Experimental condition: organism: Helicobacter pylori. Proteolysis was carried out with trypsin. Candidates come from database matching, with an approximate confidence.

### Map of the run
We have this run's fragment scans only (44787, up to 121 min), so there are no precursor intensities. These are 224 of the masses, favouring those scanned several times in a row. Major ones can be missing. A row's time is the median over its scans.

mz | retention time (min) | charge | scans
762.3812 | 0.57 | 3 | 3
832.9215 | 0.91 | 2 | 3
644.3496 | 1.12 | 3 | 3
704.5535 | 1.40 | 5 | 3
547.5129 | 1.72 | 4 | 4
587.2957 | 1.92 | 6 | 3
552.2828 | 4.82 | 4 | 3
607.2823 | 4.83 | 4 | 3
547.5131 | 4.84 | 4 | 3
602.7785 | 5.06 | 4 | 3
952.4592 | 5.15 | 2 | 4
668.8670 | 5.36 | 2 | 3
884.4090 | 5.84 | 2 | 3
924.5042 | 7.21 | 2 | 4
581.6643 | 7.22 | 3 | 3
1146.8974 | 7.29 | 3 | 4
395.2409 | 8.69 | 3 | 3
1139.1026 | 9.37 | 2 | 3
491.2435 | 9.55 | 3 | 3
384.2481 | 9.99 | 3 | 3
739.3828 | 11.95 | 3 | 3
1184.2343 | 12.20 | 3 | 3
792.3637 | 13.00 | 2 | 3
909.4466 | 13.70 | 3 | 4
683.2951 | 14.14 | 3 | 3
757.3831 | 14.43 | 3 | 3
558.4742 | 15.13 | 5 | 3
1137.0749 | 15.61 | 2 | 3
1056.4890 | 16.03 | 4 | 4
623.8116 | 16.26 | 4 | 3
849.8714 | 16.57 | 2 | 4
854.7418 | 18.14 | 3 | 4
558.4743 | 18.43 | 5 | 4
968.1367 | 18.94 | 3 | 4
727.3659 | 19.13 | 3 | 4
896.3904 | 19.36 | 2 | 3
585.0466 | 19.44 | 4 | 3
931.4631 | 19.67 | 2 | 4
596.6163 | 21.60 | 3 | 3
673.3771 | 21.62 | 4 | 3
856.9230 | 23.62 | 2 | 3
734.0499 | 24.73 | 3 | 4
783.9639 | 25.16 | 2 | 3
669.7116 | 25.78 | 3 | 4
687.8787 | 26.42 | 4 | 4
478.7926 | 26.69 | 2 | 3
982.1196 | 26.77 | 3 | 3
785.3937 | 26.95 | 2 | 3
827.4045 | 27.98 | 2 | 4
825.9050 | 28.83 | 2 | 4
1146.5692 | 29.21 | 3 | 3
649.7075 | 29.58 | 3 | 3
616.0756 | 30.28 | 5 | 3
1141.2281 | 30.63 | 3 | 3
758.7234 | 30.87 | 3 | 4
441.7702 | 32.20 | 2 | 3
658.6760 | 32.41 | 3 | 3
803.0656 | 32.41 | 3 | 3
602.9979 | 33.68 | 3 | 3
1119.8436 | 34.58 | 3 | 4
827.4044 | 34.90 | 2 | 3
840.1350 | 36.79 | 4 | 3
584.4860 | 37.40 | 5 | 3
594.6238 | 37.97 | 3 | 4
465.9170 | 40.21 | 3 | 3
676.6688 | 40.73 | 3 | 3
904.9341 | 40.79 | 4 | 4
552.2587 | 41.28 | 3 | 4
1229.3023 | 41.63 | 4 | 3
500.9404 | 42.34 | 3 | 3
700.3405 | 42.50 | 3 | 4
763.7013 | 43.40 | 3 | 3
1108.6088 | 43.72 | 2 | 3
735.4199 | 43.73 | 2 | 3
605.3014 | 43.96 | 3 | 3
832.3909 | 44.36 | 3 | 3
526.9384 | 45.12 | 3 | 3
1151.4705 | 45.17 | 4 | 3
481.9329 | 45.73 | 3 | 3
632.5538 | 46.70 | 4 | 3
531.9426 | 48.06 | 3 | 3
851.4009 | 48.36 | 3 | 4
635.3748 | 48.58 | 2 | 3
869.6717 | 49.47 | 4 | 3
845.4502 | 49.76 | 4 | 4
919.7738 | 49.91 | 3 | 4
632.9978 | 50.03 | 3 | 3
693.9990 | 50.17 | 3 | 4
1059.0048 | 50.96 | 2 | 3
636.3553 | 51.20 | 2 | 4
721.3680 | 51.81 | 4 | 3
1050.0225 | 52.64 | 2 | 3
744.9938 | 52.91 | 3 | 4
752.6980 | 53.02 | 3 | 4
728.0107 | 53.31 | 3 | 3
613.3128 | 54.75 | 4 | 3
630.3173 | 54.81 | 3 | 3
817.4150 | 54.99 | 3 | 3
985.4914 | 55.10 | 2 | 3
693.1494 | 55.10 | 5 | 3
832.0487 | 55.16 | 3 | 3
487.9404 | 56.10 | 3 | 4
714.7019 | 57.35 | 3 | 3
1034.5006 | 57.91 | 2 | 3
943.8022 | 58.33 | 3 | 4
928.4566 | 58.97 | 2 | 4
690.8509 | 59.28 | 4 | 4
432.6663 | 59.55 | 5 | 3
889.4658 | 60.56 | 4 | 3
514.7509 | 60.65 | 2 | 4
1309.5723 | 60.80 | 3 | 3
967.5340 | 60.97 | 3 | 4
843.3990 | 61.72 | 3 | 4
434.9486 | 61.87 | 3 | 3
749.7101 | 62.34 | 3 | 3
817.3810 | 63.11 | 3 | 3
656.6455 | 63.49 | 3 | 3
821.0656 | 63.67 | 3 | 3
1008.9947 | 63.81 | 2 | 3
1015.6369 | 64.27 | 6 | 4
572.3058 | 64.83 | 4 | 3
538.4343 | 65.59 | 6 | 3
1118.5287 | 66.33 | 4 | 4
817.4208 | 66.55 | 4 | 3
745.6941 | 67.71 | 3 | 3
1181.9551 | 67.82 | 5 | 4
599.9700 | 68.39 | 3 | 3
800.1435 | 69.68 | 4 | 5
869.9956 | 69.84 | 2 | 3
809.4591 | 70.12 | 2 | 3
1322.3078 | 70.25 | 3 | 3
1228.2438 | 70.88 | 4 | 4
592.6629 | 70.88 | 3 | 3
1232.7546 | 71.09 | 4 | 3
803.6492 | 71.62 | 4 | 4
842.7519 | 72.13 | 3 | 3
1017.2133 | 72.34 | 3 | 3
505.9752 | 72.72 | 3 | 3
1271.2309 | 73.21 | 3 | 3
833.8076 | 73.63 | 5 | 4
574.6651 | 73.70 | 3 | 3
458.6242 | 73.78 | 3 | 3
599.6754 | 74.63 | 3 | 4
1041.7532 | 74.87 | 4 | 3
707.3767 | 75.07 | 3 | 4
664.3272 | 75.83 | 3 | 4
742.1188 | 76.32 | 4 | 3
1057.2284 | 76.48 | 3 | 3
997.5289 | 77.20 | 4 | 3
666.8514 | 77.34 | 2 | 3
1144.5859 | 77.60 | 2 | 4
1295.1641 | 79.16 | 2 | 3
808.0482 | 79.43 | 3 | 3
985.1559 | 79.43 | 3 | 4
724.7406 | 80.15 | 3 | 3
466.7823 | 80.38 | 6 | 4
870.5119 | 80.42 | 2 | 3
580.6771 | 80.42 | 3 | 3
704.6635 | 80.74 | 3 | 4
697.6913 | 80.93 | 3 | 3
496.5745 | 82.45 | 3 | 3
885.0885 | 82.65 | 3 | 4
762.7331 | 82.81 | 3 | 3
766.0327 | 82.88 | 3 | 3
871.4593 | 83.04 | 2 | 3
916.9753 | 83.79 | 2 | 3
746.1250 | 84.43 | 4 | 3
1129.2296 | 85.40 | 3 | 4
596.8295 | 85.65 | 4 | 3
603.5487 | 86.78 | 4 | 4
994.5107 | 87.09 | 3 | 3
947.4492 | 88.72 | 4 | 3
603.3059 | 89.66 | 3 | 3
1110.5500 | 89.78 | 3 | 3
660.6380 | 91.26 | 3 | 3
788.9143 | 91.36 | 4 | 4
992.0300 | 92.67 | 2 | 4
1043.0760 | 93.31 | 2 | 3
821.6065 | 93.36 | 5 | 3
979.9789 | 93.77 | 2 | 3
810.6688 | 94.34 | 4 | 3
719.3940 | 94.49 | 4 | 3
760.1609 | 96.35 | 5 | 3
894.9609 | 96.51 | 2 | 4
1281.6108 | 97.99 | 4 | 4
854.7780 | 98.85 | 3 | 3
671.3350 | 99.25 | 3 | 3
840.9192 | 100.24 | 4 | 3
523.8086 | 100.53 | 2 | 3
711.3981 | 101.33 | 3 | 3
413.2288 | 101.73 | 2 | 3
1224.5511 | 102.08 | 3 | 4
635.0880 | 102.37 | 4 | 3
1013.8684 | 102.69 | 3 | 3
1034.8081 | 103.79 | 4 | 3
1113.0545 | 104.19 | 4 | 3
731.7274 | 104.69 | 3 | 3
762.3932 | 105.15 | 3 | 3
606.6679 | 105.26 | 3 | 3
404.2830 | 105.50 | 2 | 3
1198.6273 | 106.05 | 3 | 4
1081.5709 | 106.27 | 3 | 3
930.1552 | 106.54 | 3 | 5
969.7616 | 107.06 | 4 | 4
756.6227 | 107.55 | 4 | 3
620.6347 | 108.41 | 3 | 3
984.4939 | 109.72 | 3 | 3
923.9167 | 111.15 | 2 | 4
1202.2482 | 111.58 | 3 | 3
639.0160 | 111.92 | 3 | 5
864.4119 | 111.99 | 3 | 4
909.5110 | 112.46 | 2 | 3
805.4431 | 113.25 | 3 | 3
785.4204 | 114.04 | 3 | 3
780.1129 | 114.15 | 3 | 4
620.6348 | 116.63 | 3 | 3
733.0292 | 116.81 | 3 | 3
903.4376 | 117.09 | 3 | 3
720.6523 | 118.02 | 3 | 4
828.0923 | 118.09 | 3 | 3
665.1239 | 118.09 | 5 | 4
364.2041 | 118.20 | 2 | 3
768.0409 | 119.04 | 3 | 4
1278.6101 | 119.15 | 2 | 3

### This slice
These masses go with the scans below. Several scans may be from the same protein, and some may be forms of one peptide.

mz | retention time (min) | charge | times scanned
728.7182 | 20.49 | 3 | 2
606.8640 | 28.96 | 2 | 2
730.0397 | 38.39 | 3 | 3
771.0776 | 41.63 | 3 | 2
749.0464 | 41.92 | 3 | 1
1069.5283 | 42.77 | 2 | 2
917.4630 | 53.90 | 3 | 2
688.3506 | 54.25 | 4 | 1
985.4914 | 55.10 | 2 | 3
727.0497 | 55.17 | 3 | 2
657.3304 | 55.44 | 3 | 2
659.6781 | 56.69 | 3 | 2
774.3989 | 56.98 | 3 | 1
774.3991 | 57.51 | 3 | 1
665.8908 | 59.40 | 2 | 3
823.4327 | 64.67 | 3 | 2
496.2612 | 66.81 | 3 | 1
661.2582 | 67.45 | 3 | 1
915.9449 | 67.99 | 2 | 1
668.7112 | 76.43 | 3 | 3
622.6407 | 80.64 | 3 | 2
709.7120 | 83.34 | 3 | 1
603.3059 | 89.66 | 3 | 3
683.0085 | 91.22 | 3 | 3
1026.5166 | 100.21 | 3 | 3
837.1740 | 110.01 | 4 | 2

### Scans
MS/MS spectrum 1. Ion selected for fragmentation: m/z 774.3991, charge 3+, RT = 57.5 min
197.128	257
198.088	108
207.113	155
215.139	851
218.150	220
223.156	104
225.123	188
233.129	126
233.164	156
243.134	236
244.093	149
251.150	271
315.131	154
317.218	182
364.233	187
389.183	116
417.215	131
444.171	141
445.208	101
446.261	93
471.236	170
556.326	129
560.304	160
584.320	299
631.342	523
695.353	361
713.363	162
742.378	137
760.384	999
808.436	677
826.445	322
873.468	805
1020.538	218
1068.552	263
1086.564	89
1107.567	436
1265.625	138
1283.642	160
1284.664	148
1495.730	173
Best candidate: ELGYIHLPYQSFIEANEVAK
Probability: 99%
From: Ribonuclease J (rnj, Q9ZJI6)
Peak annotations:
197.128	257	unknown
198.088	108	unknown
207.113	155	unknown
215.139	851	a2
218.150	220	y2
223.156	104	internal-IH-CO
225.123	188	b2-H2O
233.129	126	unknown
233.164	156	unknown
243.134	236	b2
244.093	149	internal-NE
251.150	271	internal-IH
315.131	154	internal-EAN
317.218	182	y3
364.233	187	internal-IHL
389.183	116	internal-PYQ
417.215	131	unknown
444.171	141	internal-EANE
445.208	101	b4-H2O
446.261	93	y4
471.236	170	internal-GYIH
556.326	129	unknown
560.304	160	y5
584.320	299	unknown
631.342	523	y6
695.353	361	b6-H2O
713.363	162	b6
742.378	137	y7-H2O
760.384	999	y7
808.436	677	b7-H2O
826.445	322	b7
873.468	805	y8
1020.538	218	y9
1068.552	263	b9-H2O
1086.564	89	b9
1107.567	436	y10
1265.625	138	unknown
1283.642	160	b11-H2O
1284.664	148	unknown
1495.730	173	y13

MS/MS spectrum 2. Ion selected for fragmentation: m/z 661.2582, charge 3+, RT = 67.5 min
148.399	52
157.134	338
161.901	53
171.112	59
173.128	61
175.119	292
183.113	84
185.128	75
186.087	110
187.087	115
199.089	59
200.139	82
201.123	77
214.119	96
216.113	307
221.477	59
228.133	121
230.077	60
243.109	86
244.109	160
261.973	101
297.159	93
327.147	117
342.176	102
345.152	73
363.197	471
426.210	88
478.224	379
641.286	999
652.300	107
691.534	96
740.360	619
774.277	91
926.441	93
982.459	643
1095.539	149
Best candidate: unassigned
Some peaks fit a peptide that may have been co-isolated: GWTVNLGGVLGGQVYDSTR, 3+, precursor 660.34. Ions: y1 175.119, b2 244.109, y3 363.197, y4 478.224, y5 641.286, y6 740.360, y9 982.459, y10 1095.539

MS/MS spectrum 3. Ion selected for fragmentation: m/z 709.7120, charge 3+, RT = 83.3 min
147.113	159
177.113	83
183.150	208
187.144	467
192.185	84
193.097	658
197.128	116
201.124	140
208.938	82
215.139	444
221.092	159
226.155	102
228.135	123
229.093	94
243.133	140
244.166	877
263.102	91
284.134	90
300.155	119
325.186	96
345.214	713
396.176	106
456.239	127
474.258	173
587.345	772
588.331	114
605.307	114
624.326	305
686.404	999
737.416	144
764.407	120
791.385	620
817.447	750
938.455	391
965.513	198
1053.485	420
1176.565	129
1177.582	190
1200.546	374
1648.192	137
Best candidate: ITPLGGLGEIGGNMMVIETPK
Probability: 45%
Alternative assignments: LTPLGGLGEIGGNMMVIETPK [45%]
From: Ribonuclease J (rnj, Q9ZJI6)
Peak annotations, assuming the first:
147.113	159	y1
177.113	83	unknown
183.150	208	unknown
187.144	467	a2
192.185	84	unknown
193.097	658	unknown
197.128	116	b2-H2O
201.124	140	unknown
208.938	82	unknown
215.139	444	b2
221.092	159	unknown
226.155	102	y2-H2O
228.135	123	internal-LGG
229.093	94	internal-GGN
243.133	140	internal-EI
244.166	877	y2
263.102	91	unknown
284.134	90	unknown
300.155	119	internal-LGE
325.186	96	internal-PLGG
345.214	713	y3
396.176	106	unknown
456.239	127	y4-H2O
474.258	173	y4
587.345	772	y5
588.331	114	unknown
605.307	114	unknown
624.326	305	unknown
686.404	999	y6
737.416	144	unknown
764.407	120	unknown
791.385	620	unknown
817.447	750	y7
938.455	391	unknown
965.513	198	unknown
1053.485	420	unknown
1176.565	129	y11
1177.582	190	unknown
1200.546	374	unknown
1648.192	137	unknown

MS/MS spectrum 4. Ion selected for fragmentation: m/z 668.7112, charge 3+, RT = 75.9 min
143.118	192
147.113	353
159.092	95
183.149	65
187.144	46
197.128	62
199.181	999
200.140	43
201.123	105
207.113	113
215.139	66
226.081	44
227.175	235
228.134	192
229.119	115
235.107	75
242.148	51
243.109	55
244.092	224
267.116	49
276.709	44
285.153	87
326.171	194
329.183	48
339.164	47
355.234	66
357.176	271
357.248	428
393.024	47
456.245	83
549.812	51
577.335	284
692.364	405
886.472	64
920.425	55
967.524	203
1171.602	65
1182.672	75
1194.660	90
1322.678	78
Best candidate: IIQDLVQNIFKN[Deamidated]GYPLK
Probability: 99%
From: a variant or close relative of 5'-nucleotidase SurE (surE, A0AB37UYU7)
Peak annotations:
143.118	192	unknown
147.113	353	y1
159.092	95	unknown
183.149	65	unknown
187.144	46	unknown
197.128	62	unknown
199.181	999	a2
200.140	43	internal-VQ-CO
201.123	105	internal-DL-CO
207.113	113	unknown
215.139	66	unknown
226.081	44	unknown
227.175	235	b2
228.134	192	internal-VQ
229.119	115	internal-DL
235.107	75	unknown
242.148	51	internal-IQ
243.109	55	internal-QN
244.092	224	internal-QD
267.116	49	unknown
276.709	44	unknown
285.153	87	unknown
326.171	194	unknown
329.183	48	unknown
339.164	47	unknown
355.234	66	b3
357.176	271	internal-IQD
357.248	428	y3
393.024	47	unknown
456.245	83	internal-QDLV
549.812	51	unknown
577.335	284	y5
692.364	405	y6
886.472	64	unknown
920.425	55	unknown
967.524	203	y8
1171.602	65	unknown
1182.672	75	unknown
1194.660	90	y10
1322.678	78	unknown

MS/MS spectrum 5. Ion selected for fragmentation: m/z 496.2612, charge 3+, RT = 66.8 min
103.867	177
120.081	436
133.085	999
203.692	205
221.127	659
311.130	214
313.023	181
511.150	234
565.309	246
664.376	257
Best candidate: TFGFLQEVNYLR
Probability: 60%
From: UDP-3-O-acyl-N-acetylglucosamine deacetylase (lpxC, Q9ZM50), if the peptide is right
Peak annotations:
103.867	177	unknown
120.081	436	immonium F
133.085	999	unknown
203.692	205	unknown
221.127	659	a2
311.130	214	unknown
313.023	181	unknown
511.150	234	unknown
565.309	246	y4
664.376	257	y5

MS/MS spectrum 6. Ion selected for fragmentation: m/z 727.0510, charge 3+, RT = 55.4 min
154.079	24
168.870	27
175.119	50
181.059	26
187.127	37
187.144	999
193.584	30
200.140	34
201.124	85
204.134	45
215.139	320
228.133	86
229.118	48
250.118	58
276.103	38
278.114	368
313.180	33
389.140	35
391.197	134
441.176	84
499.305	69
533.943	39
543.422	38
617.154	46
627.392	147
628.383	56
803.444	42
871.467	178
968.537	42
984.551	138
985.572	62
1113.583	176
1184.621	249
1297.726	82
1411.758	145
Best candidate: TLYNYLNIAEIEDKNPLR
Probability: 99%
From: Cag pathogenicity island protein 7 (cag7, A0A2Z5VEQ1)
Peak annotations:
154.079	24	unknown
168.870	27	unknown
175.119	50	y1
181.059	26	unknown
187.127	37	unknown
187.144	999	a2
193.584	30	unknown
200.140	34	internal-LN-CO
201.124	85	unknown
204.134	45	unknown
215.139	320	b2
228.133	86	internal-LN
229.118	48	unknown
250.118	58	internal-YN-CO
276.103	38	unknown
278.114	368	internal-YN
313.180	33	unknown
389.140	35	unknown
391.197	134	internal-LYN
441.176	84	internal-YNY
499.305	69	y4
533.943	39	unknown
543.422	38	unknown
617.154	46	unknown
627.392	147	y5
628.383	56	unknown
803.444	42	unknown
871.467	178	y7
968.537	42	unknown
984.551	138	y8
985.572	62	unknown
1113.583	176	y9
1184.621	249	y10
1297.726	82	y11
1411.758	145	y12

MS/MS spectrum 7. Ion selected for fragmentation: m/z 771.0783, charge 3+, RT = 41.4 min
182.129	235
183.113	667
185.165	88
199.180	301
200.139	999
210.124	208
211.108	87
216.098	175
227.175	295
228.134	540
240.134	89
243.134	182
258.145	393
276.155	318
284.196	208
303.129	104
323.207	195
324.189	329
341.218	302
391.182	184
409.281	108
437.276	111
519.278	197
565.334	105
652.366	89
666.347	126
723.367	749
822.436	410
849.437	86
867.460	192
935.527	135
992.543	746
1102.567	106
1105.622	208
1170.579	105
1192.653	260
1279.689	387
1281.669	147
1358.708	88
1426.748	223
Best candidate: QVLLESSQFSSLGLVGFKDEK
Probability: 99%
From: a variant or close relative of Ribonuclease J (rnj, Q9ZJI6)
Peak annotations:
182.129	235	unknown
183.113	667	unknown
185.165	88	unknown
199.180	301	internal-LL-CO
200.139	999	a2
210.124	208	b2-H2O
211.108	87	b2-NH3
216.098	175	internal-SQ
227.175	295	internal-LL
228.134	540	b2
240.134	89	unknown
243.134	182	internal-LE
258.145	393	y2-H2O
276.155	318	y2
284.196	208	internal-LGL
303.129	104	internal-SSQ
323.207	195	b3-H2O
324.189	329	b3-NH3
341.218	302	b3
391.182	184	y3
409.281	108	unknown
437.276	111	b4-NH3
519.278	197	y4
565.334	105	b5-H2O
652.366	89	b6-H2O
666.347	126	y5
723.367	749	y6
822.436	410	y7
849.437	86	unknown
867.460	192	b8-H2O
935.527	135	y8
992.543	746	y9
1102.567	106	unknown
1105.622	208	y10
1170.579	105	unknown
1192.653	260	y11
1279.689	387	y12
1281.669	147	unknown
1358.708	88	unknown
1426.748	223	y13

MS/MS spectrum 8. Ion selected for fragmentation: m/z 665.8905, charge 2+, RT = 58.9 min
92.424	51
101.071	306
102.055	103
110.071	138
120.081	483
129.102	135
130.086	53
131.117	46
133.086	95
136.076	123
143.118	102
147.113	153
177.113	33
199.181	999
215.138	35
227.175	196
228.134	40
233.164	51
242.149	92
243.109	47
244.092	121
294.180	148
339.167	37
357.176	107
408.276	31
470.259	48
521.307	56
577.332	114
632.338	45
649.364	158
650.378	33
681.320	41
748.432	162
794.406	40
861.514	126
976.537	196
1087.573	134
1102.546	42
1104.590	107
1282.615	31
Compared with scan 4, the neutral mass is about 673.35 Da lighter. Shared peaks include that scan's b2 and y1. Moved by the same mass: scan 4's y8 to 294.180 (y2 here), y10 to 521.307 (y4 here).
Best candidate: IIQDLVQNIFK
Probability: 99%
From: a variant or close relative of 5'-nucleotidase SurE (surE, A0AB37UYU7)
Peak annotations:
92.424	51	unknown
101.071	306	immonium Q
102.055	103	unknown
110.071	138	unknown
120.081	483	immonium F
129.102	135	y1-H2O
130.086	53	y1-NH3
131.117	46	unknown
133.086	95	unknown
136.076	123	unknown
143.118	102	unknown
147.113	153	y1
177.113	33	unknown
199.181	999	a2
215.138	35	unknown
227.175	196	b2
228.134	40	internal-VQ
233.164	51	unknown
242.149	92	internal-IQ
243.109	47	internal-QN
244.092	121	internal-QD
294.180	148	y2
339.167	37	unknown
357.176	107	internal-IQD
408.276	31	unknown
470.259	48	b4
521.307	56	y4
577.332	114	unknown
632.338	45	y5-NH3
649.364	158	y5
650.378	33	unknown
681.320	41	unknown
748.432	162	y6
794.406	40	unknown
861.514	126	y7
976.537	196	y8
1087.573	134	y9-NH3
1102.546	42	unknown
1104.590	107	y9
1282.615	31	unknown

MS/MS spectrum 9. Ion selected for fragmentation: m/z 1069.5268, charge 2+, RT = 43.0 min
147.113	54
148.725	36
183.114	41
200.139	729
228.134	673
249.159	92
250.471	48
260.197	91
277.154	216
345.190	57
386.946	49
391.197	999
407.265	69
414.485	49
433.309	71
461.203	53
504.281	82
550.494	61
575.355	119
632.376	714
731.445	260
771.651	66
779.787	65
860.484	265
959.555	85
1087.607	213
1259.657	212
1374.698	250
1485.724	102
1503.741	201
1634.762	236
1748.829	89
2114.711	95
Best candidate: NIYLMEDGDQVEVGPAFIK
Probability: 99%
From: Ribonuclease J (rnj, Q9ZJI6)
Peak annotations:
147.113	54	y1
148.725	36	unknown
183.114	41	unknown
200.139	729	a2
228.134	673	b2
249.159	92	internal-IY-CO
250.471	48	unknown
260.197	91	y2
277.154	216	internal-IY
345.190	57	unknown
386.946	49	unknown
391.197	999	b3
407.265	69	y3
414.485	49	unknown
433.309	71	unknown
461.203	53	unknown
504.281	82	b4
550.494	61	unknown
575.355	119	y5
632.376	714	y6
731.445	260	y7
771.651	66	unknown
779.787	65	unknown
860.484	265	y8
959.555	85	y9
1087.607	213	y10
1259.657	212	y12
1374.698	250	y13
1485.724	102	y14-H2O
1503.741	201	y14
1634.762	236	y15
1748.829	89	unknown
2114.711	95	unknown

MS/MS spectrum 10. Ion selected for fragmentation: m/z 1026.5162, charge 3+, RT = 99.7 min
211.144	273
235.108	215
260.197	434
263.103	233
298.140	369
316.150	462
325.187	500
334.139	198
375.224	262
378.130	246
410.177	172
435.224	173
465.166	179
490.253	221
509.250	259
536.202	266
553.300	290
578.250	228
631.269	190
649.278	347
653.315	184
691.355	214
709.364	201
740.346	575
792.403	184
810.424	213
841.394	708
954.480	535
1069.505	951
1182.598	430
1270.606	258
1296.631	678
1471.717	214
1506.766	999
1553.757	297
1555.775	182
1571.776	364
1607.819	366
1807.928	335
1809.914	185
Best candidate: LSDFDAIASNHVSITPLNLDLTSYDDLK
Probability: 99%
From: 5'-nucleotidase SurE (surE, A0AB37UYU7)
Peak annotations:
211.144	273	internal-PL
235.108	215	internal-DF-CO
260.197	434	y2
263.103	233	internal-DF
298.140	369	b3-H2O
316.150	462	b3
325.187	500	internal-PLN
334.139	198	internal-FDA
375.224	262	y3
378.130	246	internal-DFD
410.177	172	internal-ASNH
435.224	173	unknown
465.166	179	unknown
490.253	221	y4
509.250	259	unknown
536.202	266	unknown
553.300	290	internal-PLNLD
578.250	228	b5
631.269	190	b6-H2O
649.278	347	b6
653.315	184	y5
691.355	214	unknown
709.364	201	unknown
740.346	575	y6
792.403	184	unknown
810.424	213	unknown
841.394	708	y7
954.480	535	y8
1069.505	951	y9
1182.598	430	y10
1270.606	258	b12
1296.631	678	y11
1471.717	214	unknown
1506.766	999	y13
1553.757	297	b15-H2O
1555.775	182	unknown
1571.776	364	b15
1607.819	366	y14
1807.928	335	y16
1809.914	185	unknown

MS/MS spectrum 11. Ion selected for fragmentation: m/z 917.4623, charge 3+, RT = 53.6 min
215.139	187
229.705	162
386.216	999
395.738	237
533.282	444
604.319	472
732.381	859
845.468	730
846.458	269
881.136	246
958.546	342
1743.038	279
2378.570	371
Best candidate: TLQSALNQGDFKDESSAILQAFPNR
Probability: 90%
From: a variant or close relative of Bifunctional enzyme IspD/IspF (ispDF, O25664)
Peak annotations:
215.139	187	b2
229.705	162	unknown
386.216	999	y3
395.738	237	unknown
533.282	444	y4
604.319	472	y5
732.381	859	y6
845.468	730	y7
846.458	269	unknown
881.136	246	unknown
958.546	342	y8
1743.038	279	unknown
2378.570	371	unknown

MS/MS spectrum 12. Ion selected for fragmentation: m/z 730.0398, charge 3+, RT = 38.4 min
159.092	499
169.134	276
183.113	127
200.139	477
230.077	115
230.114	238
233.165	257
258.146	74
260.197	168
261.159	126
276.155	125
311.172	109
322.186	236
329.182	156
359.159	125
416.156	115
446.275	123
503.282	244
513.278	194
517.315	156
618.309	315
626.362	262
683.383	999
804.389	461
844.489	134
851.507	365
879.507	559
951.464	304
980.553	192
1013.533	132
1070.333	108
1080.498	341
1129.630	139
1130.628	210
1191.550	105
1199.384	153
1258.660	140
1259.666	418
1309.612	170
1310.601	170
Best candidate: VREQLGPVTQEFWDNLEK
Probability: 99%
From: Apolipoprotein A-I (APOA1, P15497, Bos taurus), a common contaminant
Peak annotations:
159.092	499	immonium W
169.134	276	unknown
183.113	127	unknown
200.139	477	unknown
230.077	115	internal-DN
230.114	238	internal-TQ
233.165	257	unknown
258.146	74	y2-H2O
260.197	168	unknown
261.159	126	unknown
276.155	125	y2
311.172	109	unknown
322.186	236	unknown
329.182	156	unknown
359.159	125	internal-TQE
416.156	115	internal-WDN
446.275	123	unknown
503.282	244	y4
513.278	194	b4
517.315	156	unknown
618.309	315	y5
626.362	262	b5
683.383	999	b6
804.389	461	y6
844.489	134	unknown
851.507	365	a8
879.507	559	b8
951.464	304	y7
980.553	192	b9
1013.533	132	unknown
1070.333	108	unknown
1080.498	341	y8
1129.630	139	unknown
1130.628	210	unknown
1191.550	105	unknown
1199.384	153	unknown
1258.660	140	unknown
1259.666	418	unknown
1309.612	170	y10
1310.601	170	unknown
Likely interfering peptide: AKEGLDDVIAWIK, 2+, precursor 729.40. Ions: b2 200.139, y2 260.197, b3 329.182, y3 446.275, y4 517.315, y7 844.489, y10 1129.630, y11 1258.660

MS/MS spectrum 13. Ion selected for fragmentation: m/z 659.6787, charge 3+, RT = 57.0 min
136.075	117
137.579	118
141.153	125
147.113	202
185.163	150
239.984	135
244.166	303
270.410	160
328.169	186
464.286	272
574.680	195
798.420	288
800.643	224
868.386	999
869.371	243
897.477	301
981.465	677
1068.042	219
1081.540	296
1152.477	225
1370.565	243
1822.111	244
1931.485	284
Best candidate: DKPMVLGGVVLDC[Carbamidomethyl]EFGLK
Probability: 90%
From: Bifunctional enzyme IspD/IspF (ispDF, O25664)
Peak annotations:
136.075	117	unknown
137.579	118	unknown
141.153	125	unknown
147.113	202	y1
185.163	150	unknown
239.984	135	unknown
244.166	303	unknown
270.410	160	unknown
328.169	186	internal-PMV
464.286	272	y4
574.680	195	unknown
798.420	288	b8
800.643	224	unknown
868.386	999	y7
869.371	243	unknown
897.477	301	b9
981.465	677	y8
1068.042	219	unknown
1081.540	296	unknown
1152.477	225	unknown
1370.565	243	unknown
1822.111	244	unknown
1931.485	284	unknown

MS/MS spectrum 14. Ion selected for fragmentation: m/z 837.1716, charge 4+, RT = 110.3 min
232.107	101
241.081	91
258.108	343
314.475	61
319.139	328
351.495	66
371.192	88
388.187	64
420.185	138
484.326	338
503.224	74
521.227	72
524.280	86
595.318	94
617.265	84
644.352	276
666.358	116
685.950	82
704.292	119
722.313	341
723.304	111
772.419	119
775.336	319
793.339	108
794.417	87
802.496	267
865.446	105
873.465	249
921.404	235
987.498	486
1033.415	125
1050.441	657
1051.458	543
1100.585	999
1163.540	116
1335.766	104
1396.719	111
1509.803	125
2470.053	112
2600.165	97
Best candidate: FDITNNAEQLLNQAAN[Deamidated]IM[Oxidation]QVLNTQC[Carbamidomethyl]PLVR
Probability: 15%
Alternative assignments: FDITNNAEQLLN[Deamidated]QAANIM[Oxidation]QVLNTQC[Carbamidomethyl]PLVR [15%]; FDITNN[Deamidated]AEQLLNQAANIM[Oxidation]QVLNTQC[Carbamidomethyl]PLVR [15%]; FDITN[Deamidated]NAEQLLNQAANIM[Oxidation]QVLNTQC[Carbamidomethyl]PLVR [15%]
From: Outer membrane protein (C2842_01640, A0AAC8MZW6), if the peptide is right
Peak annotations, assuming the first:
232.107	101	unknown
241.081	91	unknown
258.108	343	internal-AAN[Deamidated]
314.475	61	unknown
319.139	328	unknown
351.495	66	unknown
371.192	88	internal-EQL
388.187	64	unknown
420.185	138	unknown
484.326	338	y4
503.224	74	unknown
521.227	72	unknown
524.280	86	unknown
595.318	94	unknown
617.265	84	unknown
644.352	276	y5
666.358	116	unknown
685.950	82	unknown
704.292	119	unknown
722.313	341	unknown
723.304	111	unknown
772.419	119	y6
775.336	319	unknown
793.339	108	unknown
794.417	87	y13++
802.496	267	unknown
865.446	105	unknown
873.465	249	y7
921.404	235	unknown
987.498	486	y8
1033.415	125	unknown
1050.441	657	unknown
1051.458	543	unknown
1100.585	999	y9
1163.540	116	unknown
1335.766	104	unknown
1396.719	111	unknown
1509.803	125	unknown
2470.053	112	unknown
2600.165	97	unknown

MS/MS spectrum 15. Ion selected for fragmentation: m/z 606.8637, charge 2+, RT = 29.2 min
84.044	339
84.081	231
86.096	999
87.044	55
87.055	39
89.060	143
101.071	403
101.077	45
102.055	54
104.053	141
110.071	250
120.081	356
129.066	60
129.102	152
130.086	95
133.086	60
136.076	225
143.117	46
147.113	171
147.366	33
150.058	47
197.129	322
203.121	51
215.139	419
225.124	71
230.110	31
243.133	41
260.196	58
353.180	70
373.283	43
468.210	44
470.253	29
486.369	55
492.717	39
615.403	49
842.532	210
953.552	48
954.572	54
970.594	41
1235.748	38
Best candidate: EIQGGLELLLK
Probability: 99%
From: a variant or close relative of Ribonuclease J (rnj, Q9ZJI6)
Peak annotations:
84.044	339	immonium E-H2O
84.081	231	immonium K-NH3
86.096	999	immonium L/I
87.044	55	unknown
87.055	39	unknown
89.060	143	unknown
101.071	403	immonium Q
101.077	45	unknown
102.055	54	a1
104.053	141	unknown
110.071	250	unknown
120.081	356	unknown
129.066	60	unknown
129.102	152	y1-H2O
130.086	95	y1-NH3
133.086	60	unknown
136.076	225	unknown
143.117	46	unknown
147.113	171	y1
147.366	33	unknown
150.058	47	unknown
197.129	322	unknown
203.121	51	unknown
215.139	419	a2
225.124	71	b2-H2O
230.110	31	unknown
243.133	41	b2
260.196	58	y2
353.180	70	b3-H2O
373.283	43	y3
468.210	44	b5-NH3
470.253	29	unknown
486.369	55	y4
492.717	39	unknown
615.403	49	y5
842.532	210	y8
953.552	48	y9-NH3
954.572	54	unknown
970.594	41	y9
1235.748	38	unknown

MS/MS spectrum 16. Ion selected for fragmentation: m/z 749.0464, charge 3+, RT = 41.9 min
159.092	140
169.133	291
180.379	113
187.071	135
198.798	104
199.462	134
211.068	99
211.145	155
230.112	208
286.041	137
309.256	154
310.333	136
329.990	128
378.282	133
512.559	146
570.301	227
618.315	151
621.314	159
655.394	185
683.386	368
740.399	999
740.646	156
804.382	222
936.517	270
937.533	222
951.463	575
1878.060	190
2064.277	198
Best candidate: [Carbamidomethyl]-VREQLGPVTQEFWDNLEK
Probability: 35%
From: Apolipoprotein A-I (APOA1, P15497, Bos taurus), a common contaminant, if the peptide is right
Peak annotations:
159.092	140	immonium W
169.133	291	unknown
180.379	113	unknown
187.071	135	unknown
198.798	104	unknown
199.462	134	unknown
211.068	99	unknown
211.145	155	unknown
230.112	208	internal-TQ
286.041	137	unknown
309.256	154	unknown
310.333	136	unknown
329.990	128	unknown
378.282	133	unknown
512.559	146	unknown
570.301	227	b4
618.315	151	y5
621.314	159	unknown
655.394	185	a5
683.386	368	b5
740.399	999	b6
740.646	156	unknown
804.382	222	y6
936.517	270	b8
937.533	222	unknown
951.463	575	y7
1878.060	190	unknown
2064.277	198	unknown

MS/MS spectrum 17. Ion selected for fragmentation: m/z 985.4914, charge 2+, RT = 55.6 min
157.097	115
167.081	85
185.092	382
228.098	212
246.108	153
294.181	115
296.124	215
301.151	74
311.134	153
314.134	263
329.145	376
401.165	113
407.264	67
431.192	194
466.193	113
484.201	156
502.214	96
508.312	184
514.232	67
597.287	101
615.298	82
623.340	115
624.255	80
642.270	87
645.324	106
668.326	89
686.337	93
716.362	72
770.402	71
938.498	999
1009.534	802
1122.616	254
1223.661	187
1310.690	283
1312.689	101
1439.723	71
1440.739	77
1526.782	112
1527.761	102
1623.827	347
Best candidate: SGTTPSESTIAPAFDTLFK
Probability: 99%
From: Ribonuclease J (rnj, Q9ZJI6)
Peak annotations:
157.097	115	internal-PS-CO
167.081	85	internal-PS-H2O
185.092	382	internal-PS
228.098	212	b3-H2O
246.108	153	b3
294.181	115	y2
296.124	215	internal-PSE-H2O
301.151	74	unknown
311.134	153	unknown
314.134	263	internal-PSE
329.145	376	b4-H2O
401.165	113	internal-PSES
407.264	67	y3
431.192	194	internal-PAFD
466.193	113	unknown
484.201	156	unknown
502.214	96	internal-PSEST
508.312	184	y4
514.232	67	unknown
597.287	101	unknown
615.298	82	internal-PSESTI
623.340	115	y5
624.255	80	unknown
642.270	87	b7-H2O
645.324	106	internal-PAFDTL
668.326	89	unknown
686.337	93	unknown
716.362	72	unknown
770.402	71	y6
938.498	999	y8
1009.534	802	y9
1122.616	254	y10
1223.661	187	y11
1310.690	283	y12
1312.689	101	unknown
1439.723	71	y13
1440.739	77	y13 13C
1526.782	112	y14
1527.761	102	unknown
1623.827	347	y15

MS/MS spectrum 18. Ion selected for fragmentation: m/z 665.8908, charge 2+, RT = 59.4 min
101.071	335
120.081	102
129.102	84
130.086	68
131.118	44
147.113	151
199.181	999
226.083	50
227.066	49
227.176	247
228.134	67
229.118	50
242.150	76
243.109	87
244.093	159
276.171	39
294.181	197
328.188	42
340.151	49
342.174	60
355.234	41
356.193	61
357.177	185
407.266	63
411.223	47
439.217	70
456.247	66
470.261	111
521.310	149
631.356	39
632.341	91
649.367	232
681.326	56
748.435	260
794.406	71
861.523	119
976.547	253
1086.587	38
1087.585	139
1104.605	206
The same precursor as scan 8. The peaks in common include scan 8's y1, y2, y4, y5, y6, y7, y8 and y9.
Best candidate: IIQDLVQNIFK
Probability: 99%
From: a variant or close relative of 5'-nucleotidase SurE (surE, A0AB37UYU7)
Peak annotations:
101.071	335	immonium Q
120.081	102	immonium F
129.102	84	y1-H2O
130.086	68	y1-NH3
131.118	44	unknown
147.113	151	y1
199.181	999	a2
226.083	50	unknown
227.066	49	unknown
227.176	247	b2
228.134	67	internal-VQ
229.118	50	internal-DL
242.150	76	internal-IQ
243.109	87	internal-QN
244.093	159	internal-QD
276.171	39	y2-H2O
294.181	197	y2
328.188	42	internal-DLV
340.151	49	unknown
342.174	60	unknown
355.234	41	b3
356.193	61	internal-QNI
357.177	185	internal-IQD
407.266	63	y3
411.223	47	unknown
439.217	70	unknown
456.247	66	internal-QDLV
470.261	111	b4
521.310	149	y4
631.356	39	unknown
632.341	91	y5-NH3
649.367	232	y5
681.326	56	unknown
748.435	260	y6
794.406	71	unknown
861.523	119	y7
976.547	253	y8
1086.587	38	y9-H2O
1087.585	139	y9-NH3
1104.605	206	y9

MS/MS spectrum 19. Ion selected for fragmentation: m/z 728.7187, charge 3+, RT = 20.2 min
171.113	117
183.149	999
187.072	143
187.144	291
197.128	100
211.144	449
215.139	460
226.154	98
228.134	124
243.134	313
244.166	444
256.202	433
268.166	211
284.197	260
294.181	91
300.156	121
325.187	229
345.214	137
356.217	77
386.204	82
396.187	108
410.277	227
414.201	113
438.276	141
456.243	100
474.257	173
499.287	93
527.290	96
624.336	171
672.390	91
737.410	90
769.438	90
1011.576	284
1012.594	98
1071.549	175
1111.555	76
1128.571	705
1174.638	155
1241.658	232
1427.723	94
Best candidate: no peptide assigned

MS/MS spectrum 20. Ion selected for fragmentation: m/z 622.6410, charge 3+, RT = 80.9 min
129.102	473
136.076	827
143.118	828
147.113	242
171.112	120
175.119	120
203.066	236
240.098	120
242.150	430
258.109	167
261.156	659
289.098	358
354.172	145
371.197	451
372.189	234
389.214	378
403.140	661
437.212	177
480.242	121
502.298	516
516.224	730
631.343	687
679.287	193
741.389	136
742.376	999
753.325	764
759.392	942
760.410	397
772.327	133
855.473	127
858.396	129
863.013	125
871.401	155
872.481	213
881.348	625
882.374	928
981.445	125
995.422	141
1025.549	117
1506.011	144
Best candidate: C[Carbamidomethyl]QNLYSDLIQEIQNK
Probability: 99%
From: Cag pathogenicity island protein 7 (cag7, A0A2Z5VEQ1)
Peak annotations:
129.102	473	y1-H2O
136.076	827	immonium Y
143.118	828	unknown
147.113	242	y1
171.112	120	unknown
175.119	120	unknown
203.066	236	internal-SD
240.098	120	internal-QE-H2O
242.150	430	internal-IQ
258.109	167	internal-QE
261.156	659	y2
289.098	358	b2
354.172	145	unknown
371.197	451	y6-H2O++
372.189	234	y3-NH3
389.214	378	y3
403.140	661	b3
437.212	177	unknown
480.242	121	unknown
502.298	516	y4
516.224	730	b4
631.343	687	y5
679.287	193	b5
741.389	136	y6-H2O
742.376	999	y6-NH3
753.325	764	unknown
759.392	942	y6
760.410	397	unknown
772.327	133	unknown
855.473	127	unknown
858.396	129	unknown
863.013	125	unknown
871.401	155	unknown
872.481	213	y7
881.348	625	b7
882.374	928	unknown
981.445	125	unknown
995.422	141	unknown
1025.549	117	unknown
1506.011	144	unknown

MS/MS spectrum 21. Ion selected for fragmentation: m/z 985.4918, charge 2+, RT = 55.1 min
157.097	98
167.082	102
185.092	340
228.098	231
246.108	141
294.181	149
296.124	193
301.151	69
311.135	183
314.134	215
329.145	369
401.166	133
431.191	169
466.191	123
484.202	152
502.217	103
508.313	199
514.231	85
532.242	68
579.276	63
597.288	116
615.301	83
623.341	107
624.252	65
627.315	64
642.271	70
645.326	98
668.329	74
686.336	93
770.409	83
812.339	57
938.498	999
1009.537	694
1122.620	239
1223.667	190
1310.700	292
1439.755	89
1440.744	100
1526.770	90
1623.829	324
The same precursor as scan 17. The peaks in common include scan 17's y6, y8, y9, y10, y11, y12, y14 and y15.
Best candidate: SGTTPSESTIAPAFDTLFK
Probability: 99%
From: Ribonuclease J (rnj, Q9ZJI6)
Peak annotations:
157.097	98	internal-PS-CO
167.082	102	internal-PS-H2O
185.092	340	internal-PS
228.098	231	b3-H2O
246.108	141	b3
294.181	149	y2
296.124	193	internal-PSE-H2O
301.151	69	unknown
311.135	183	unknown
314.134	215	internal-PSE
329.145	369	b4-H2O
401.166	133	internal-PSES
431.191	169	internal-PAFD
466.191	123	unknown
484.202	152	unknown
502.217	103	internal-PSEST
508.313	199	y4
514.231	85	unknown
532.242	68	internal-PAFDT
579.276	63	unknown
597.288	116	unknown
615.301	83	internal-PSESTI
623.341	107	y5
624.252	65	unknown
627.315	64	unknown
642.271	70	b7-H2O
645.326	98	internal-PAFDTL
668.329	74	unknown
686.336	93	unknown
770.409	83	y6
812.339	57	unknown
938.498	999	y8
1009.537	694	y9
1122.620	239	y10
1223.667	190	y11
1310.700	292	y12
1439.755	89	unknown
1440.744	100	unknown
1526.770	90	y14
1623.829	324	y15

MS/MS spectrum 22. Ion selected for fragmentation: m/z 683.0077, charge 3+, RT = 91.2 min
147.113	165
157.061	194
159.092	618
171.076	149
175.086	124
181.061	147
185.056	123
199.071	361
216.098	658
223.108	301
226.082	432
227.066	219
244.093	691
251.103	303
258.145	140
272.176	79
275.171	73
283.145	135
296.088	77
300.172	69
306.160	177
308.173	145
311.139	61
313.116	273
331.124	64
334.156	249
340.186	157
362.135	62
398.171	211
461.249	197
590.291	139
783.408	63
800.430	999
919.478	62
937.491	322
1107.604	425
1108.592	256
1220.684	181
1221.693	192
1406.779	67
Best candidate: NESYFWLGLHPLEWQK
Probability: 99%
From: 5'-nucleotidase SurE (surE, A0AB37UYU7)
Peak annotations:
147.113	165	y1
157.061	194	unknown
159.092	618	immonium W
171.076	149	unknown
175.086	124	unknown
181.061	147	unknown
185.056	123	unknown
199.071	361	unknown
216.098	658	a2
223.108	301	internal-SY-CO
226.082	432	b2-H2O
227.066	219	b2-NH3
244.093	691	b2
251.103	303	internal-SY
258.145	140	y2-NH3
272.176	79	internal-WL-CO
275.171	73	y2
283.145	135	internal-YF-CO
296.088	77	unknown
300.172	69	internal-WL
306.160	177	internal-FW-CO
308.173	145	internal-GLH
311.139	61	internal-YF
313.116	273	b3-H2O
331.124	64	b3
334.156	249	internal-FW
340.186	157	internal-PLE
362.135	62	unknown
398.171	211	internal-SYF
461.249	197	y3
590.291	139	y4
783.408	63	y6-NH3
800.430	999	y6
919.478	62	y7-H2O
937.491	322	y7
1107.604	425	y9
1108.592	256	unknown
1220.684	181	y10
1221.693	192	y10 13C
1406.779	67	unknown

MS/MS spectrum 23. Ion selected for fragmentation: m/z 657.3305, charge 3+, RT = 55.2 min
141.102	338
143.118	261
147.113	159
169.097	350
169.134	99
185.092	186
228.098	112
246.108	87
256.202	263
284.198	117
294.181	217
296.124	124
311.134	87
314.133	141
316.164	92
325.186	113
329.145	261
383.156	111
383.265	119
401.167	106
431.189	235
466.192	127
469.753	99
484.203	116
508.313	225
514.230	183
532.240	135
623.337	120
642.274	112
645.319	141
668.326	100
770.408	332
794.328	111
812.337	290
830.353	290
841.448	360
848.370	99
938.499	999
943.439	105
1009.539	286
The same neutral mass as scan 21, at another charge and at about the same time. The peaks in common include scan 21's b3, y2, y4, y5, y6, y8 and y9.
Best candidate: SGTTPSESTIAPAFDTLFK
Probability: 99%
From: Ribonuclease J (rnj, Q9ZJI6)
Peak annotations:
141.102	338	internal-AP-CO
143.118	261	unknown
147.113	159	y1
169.097	350	internal-AP
169.134	99	unknown
185.092	186	internal-PS
228.098	112	b3-H2O
246.108	87	b3
256.202	263	unknown
284.198	117	unknown
294.181	217	y2
296.124	124	internal-PSE-H2O
311.134	87	unknown
314.133	141	internal-PSE
316.164	92	internal-PAF
325.186	113	unknown
329.145	261	b4-H2O
383.156	111	unknown
383.265	119	unknown
401.167	106	internal-PSES
431.189	235	unknown
466.192	127	unknown
469.753	99	y8++
484.203	116	unknown
508.313	225	y4
514.230	183	unknown
532.240	135	internal-PAFDT
623.337	120	y5
642.274	112	b7-H2O
645.319	141	unknown
668.326	100	unknown
770.408	332	y6
794.328	111	unknown
812.337	290	unknown
830.353	290	b9-H2O
841.448	360	y7
848.370	99	b9
938.499	999	y8
943.439	105	b10-H2O
1009.539	286	y9

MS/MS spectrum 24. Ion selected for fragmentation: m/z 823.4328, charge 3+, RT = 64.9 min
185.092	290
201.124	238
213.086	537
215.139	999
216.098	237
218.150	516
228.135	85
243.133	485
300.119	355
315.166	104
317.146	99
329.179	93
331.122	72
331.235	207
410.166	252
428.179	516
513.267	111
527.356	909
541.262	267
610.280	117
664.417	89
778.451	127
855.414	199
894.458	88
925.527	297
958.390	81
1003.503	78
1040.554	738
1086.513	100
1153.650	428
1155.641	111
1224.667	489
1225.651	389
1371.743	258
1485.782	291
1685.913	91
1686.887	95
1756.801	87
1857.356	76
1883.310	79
Best candidate: IEPDSQLSLNFAIDFNHPVIAK
Probability: 99%
From: a variant or close relative of UDP-3-O-acyl-N-acetylglucosamine deacetylase (lpxC, Q9ZM50)
Peak annotations:
185.092	290	internal-PD-CO
201.124	238	y2-NH3
213.086	537	internal-PD
215.139	999	a2
216.098	237	internal-SQ
218.150	516	y2
228.135	85	internal-LN
243.133	485	b2
300.119	355	internal-PDS
315.166	104	internal-SLN
317.146	99	unknown
329.179	93	internal-SQL
331.122	72	internal-DSQ
331.235	207	y3
410.166	252	unknown
428.179	516	internal-PDSQ
513.267	111	unknown
527.356	909	y5
541.262	267	internal-PDSQL
610.280	117	unknown
664.417	89	y6
778.451	127	y7
855.414	199	unknown
894.458	88	unknown
925.527	297	y8
958.390	81	unknown
1003.503	78	unknown
1040.554	738	y9
1086.513	100	unknown
1153.650	428	y10
1155.641	111	unknown
1224.667	489	y11
1225.651	389	unknown
1371.743	258	y12
1485.782	291	y13
1685.913	91	y15
1686.887	95	unknown
1756.801	87	unknown
1857.356	76	unknown
1883.310	79	unknown

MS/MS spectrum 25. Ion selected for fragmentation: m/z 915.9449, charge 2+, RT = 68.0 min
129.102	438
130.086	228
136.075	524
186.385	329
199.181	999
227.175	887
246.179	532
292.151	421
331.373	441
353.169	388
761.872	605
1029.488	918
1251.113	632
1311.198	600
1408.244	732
Best candidate: ILTMDDIDFSGVYDVK
Probability: 60%
From: Cag pathogenicity island protein 7 (cag7, A0A2Z5VEQ1), if the peptide is right
Peak annotations:
129.102	438	y1-H2O
130.086	228	y1-NH3
136.075	524	immonium Y
186.385	329	unknown
199.181	999	a2
227.175	887	b2
246.179	532	y2
292.151	421	unknown
331.373	441	unknown
353.169	388	unknown
761.872	605	unknown
1029.488	918	y9
1251.113	632	unknown
1311.198	600	unknown
1408.244	732	unknown

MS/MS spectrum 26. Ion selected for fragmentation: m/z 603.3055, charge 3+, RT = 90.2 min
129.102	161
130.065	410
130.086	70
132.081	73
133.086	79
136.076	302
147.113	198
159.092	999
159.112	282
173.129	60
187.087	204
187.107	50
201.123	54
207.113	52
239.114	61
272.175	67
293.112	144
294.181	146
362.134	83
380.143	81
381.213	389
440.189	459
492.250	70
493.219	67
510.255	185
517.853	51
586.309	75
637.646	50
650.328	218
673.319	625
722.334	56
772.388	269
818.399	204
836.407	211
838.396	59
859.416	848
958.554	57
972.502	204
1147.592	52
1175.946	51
Best candidate: SNHTPLWLSVYESFK
Probability: 99%
From: Bifunctional enzyme IspD/IspF (ispDF, O25664)
Peak annotations:
129.102	161	y1-H2O
130.065	410	unknown
130.086	70	y1-NH3
132.081	73	unknown
133.086	79	unknown
136.076	302	immonium Y
147.113	198	y1
159.092	999	immonium W
159.112	282	internal-SV-CO
173.129	60	internal-LS-CO
187.087	204	unknown
187.107	50	internal-SV
201.123	54	internal-LS
207.113	52	unknown
239.114	61	internal-HT
272.175	67	unknown
293.112	144	internal-YE
294.181	146	y2
362.134	83	internal-YES-H2O
380.143	81	internal-YES
381.213	389	y3
440.189	459	b4
492.250	70	unknown
493.219	67	unknown
510.255	185	y4
517.853	51	unknown
586.309	75	unknown
637.646	50	unknown
650.328	218	b6
673.319	625	y5
722.334	56	unknown
772.388	269	y6
818.399	204	b7-H2O
836.407	211	b7
838.396	59	unknown
859.416	848	y7
958.554	57	unknown
972.502	204	y8
1147.592	52	unknown
1175.946	51	unknown

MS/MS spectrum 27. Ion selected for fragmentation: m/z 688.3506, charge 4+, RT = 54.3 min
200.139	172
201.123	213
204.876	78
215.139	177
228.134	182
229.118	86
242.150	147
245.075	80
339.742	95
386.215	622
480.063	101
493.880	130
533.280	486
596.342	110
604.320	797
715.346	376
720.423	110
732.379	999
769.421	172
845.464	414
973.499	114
The same neutral mass as scan 11, in a different charge state. The peaks in common include that scan's b2, y3, y4, y5, y6 and y7.
Best candidate: TLQSALNQGDFKDESSAILQAFPNR
Probability: 90%
From: a variant or close relative of Bifunctional enzyme IspD/IspF (ispDF, O25664)
Peak annotations:
200.139	172	internal-LN-CO
201.123	213	unknown
204.876	78	unknown
215.139	177	b2
228.134	182	internal-LN
229.118	86	unknown
242.150	147	internal-LQ
245.075	80	internal-DE
339.742	95	unknown
386.215	622	y3
480.063	101	unknown
493.880	130	unknown
533.280	486	y4
596.342	110	b6-H2O
604.320	797	y5
715.346	376	y6-NH3
720.423	110	unknown
732.379	999	y6
769.421	172	unknown
845.464	414	y7
973.499	114	unknown

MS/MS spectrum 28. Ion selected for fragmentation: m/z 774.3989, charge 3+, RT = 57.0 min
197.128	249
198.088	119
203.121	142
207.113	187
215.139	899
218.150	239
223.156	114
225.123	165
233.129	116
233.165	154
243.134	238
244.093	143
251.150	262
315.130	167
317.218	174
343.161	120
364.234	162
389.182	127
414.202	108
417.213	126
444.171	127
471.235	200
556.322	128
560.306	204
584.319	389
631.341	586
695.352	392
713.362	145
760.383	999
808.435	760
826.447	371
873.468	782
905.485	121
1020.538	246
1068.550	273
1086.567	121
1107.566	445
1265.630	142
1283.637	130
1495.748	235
Same precursor as scan 1. Recurring here: that scan's y3, y5, y6, y7, y8, y9, y10 and y13.
Best candidate: ELGYIHLPYQSFIEANEVAK
Probability: 99%
From: Ribonuclease J (rnj, Q9ZJI6)
Peak annotations:
197.128	249	unknown
198.088	119	unknown
203.121	142	unknown
207.113	187	unknown
215.139	899	a2
218.150	239	y2
223.156	114	internal-IH-CO
225.123	165	b2-H2O
233.129	116	unknown
233.165	154	unknown
243.134	238	b2
244.093	143	internal-NE
251.150	262	internal-IH
315.130	167	internal-EAN
317.218	174	y3
343.161	120	internal-NEV
364.234	162	internal-IHL
389.182	127	internal-PYQ
414.202	108	internal-ANEV
417.213	126	unknown
444.171	127	internal-EANE
471.235	200	internal-GYIH
556.322	128	unknown
560.306	204	y5
584.319	389	unknown
631.341	586	y6
695.352	392	b6-H2O
713.362	145	b6
760.383	999	y7
808.435	760	b7-H2O
826.447	371	b7
873.468	782	y8
905.485	121	b8-H2O
1020.538	246	y9
1068.550	273	b9-H2O
1086.567	121	b9
1107.566	445	y10
1265.630	142	unknown
1283.637	130	b11-H2O
1495.748	235	y13

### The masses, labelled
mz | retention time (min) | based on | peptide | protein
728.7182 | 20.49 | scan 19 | unlabelled | -
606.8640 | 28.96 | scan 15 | EIQGGLELLLK | a variant or close relative of rnj
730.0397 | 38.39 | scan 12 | VREQLGPVTQEFWDNLEK | APOA1 of Bos taurus, a contaminant
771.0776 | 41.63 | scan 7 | QVLLESSQFSSLGLVGFKDEK | a variant or close relative of rnj
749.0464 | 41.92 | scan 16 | [Carbamidomethyl]-VREQLGPVTQEFWDNLEK (only a guess) | APOA1 of Bos taurus, a contaminant, if the peptide is right
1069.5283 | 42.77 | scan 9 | NIYLMEDGDQVEVGPAFIK | rnj
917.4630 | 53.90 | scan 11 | TLQSALNQGDFKDESSAILQAFPNR | a variant or close relative of ispDF
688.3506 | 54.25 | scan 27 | TLQSALNQGDFKDESSAILQAFPNR | a variant or close relative of ispDF
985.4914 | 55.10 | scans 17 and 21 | SGTTPSESTIAPAFDTLFK | rnj
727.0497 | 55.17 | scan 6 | TLYNYLNIAEIEDKNPLR | cag7
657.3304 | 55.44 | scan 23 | SGTTPSESTIAPAFDTLFK | rnj
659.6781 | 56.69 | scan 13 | DKPMVLGGVVLDC[Carbamidomethyl]EFGLK | ispDF
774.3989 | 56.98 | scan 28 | ELGYIHLPYQSFIEANEVAK | rnj
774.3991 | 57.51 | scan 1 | ELGYIHLPYQSFIEANEVAK | rnj
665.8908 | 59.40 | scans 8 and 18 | IIQDLVQNIFK | a variant or close relative of surE
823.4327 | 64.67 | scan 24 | IEPDSQLSLNFAIDFNHPVIAK | a variant or close relative of lpxC
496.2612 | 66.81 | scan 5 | TFGFLQEVNYLR (uncertain) | lpxC, if the peptide is right
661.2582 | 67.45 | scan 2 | unlabelled | -
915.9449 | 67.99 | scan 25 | ILTMDDIDFSGVYDVK (uncertain) | cag7, if the peptide is right
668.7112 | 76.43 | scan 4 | IIQDLVQNIFKN[Deamidated]GYPLK | a variant or close relative of surE
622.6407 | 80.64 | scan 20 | C[Carbamidomethyl]QNLYSDLIQEIQNK | cag7
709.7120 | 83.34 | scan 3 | ITPLGGLGEIGGNMMVIETPK (I or L uncertain) | rnj
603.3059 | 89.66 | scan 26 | SNHTPLWLSVYESFK | ispDF
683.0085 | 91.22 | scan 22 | NESYFWLGLHPLEWQK | surE
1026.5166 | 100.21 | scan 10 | LSDFDAIASNHVSITPLNLDLTSYDDLK | surE
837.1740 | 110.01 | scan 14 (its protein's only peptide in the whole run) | FDITNNAEQLLNQAAN[Deamidated]IM[Oxidation]QVLNTQC[Carbamidomethyl]PLVR (only a guess) | Outer membrane protein (A0AAC8MZW6), if the peptide is right (rests on one peptide)

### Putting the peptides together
- Scans 1, 3, 7, 9, 15, 17, 21, 23 and 28: 6 peptides of Ribonuclease J (rnj, Q9ZJI6) or of its close relatives.
- Scans 4, 8, 10, 18 and 22: 4 peptides of 5'-nucleotidase SurE (surE, A0AB37UYU7) or of its close relatives.
- Scans 6 and 20: 2 peptides of Cag pathogenicity island protein 7 (cag7, A0A2Z5VEQ1). These scans cover residues 422-439 and 1449-1463 of its 1930 residues. Scan 25 may belong here too.
- Scans 11, 13, 26 and 27: 3 peptides of Bifunctional enzyme IspD/IspF (ispDF, O25664) or of its close relatives.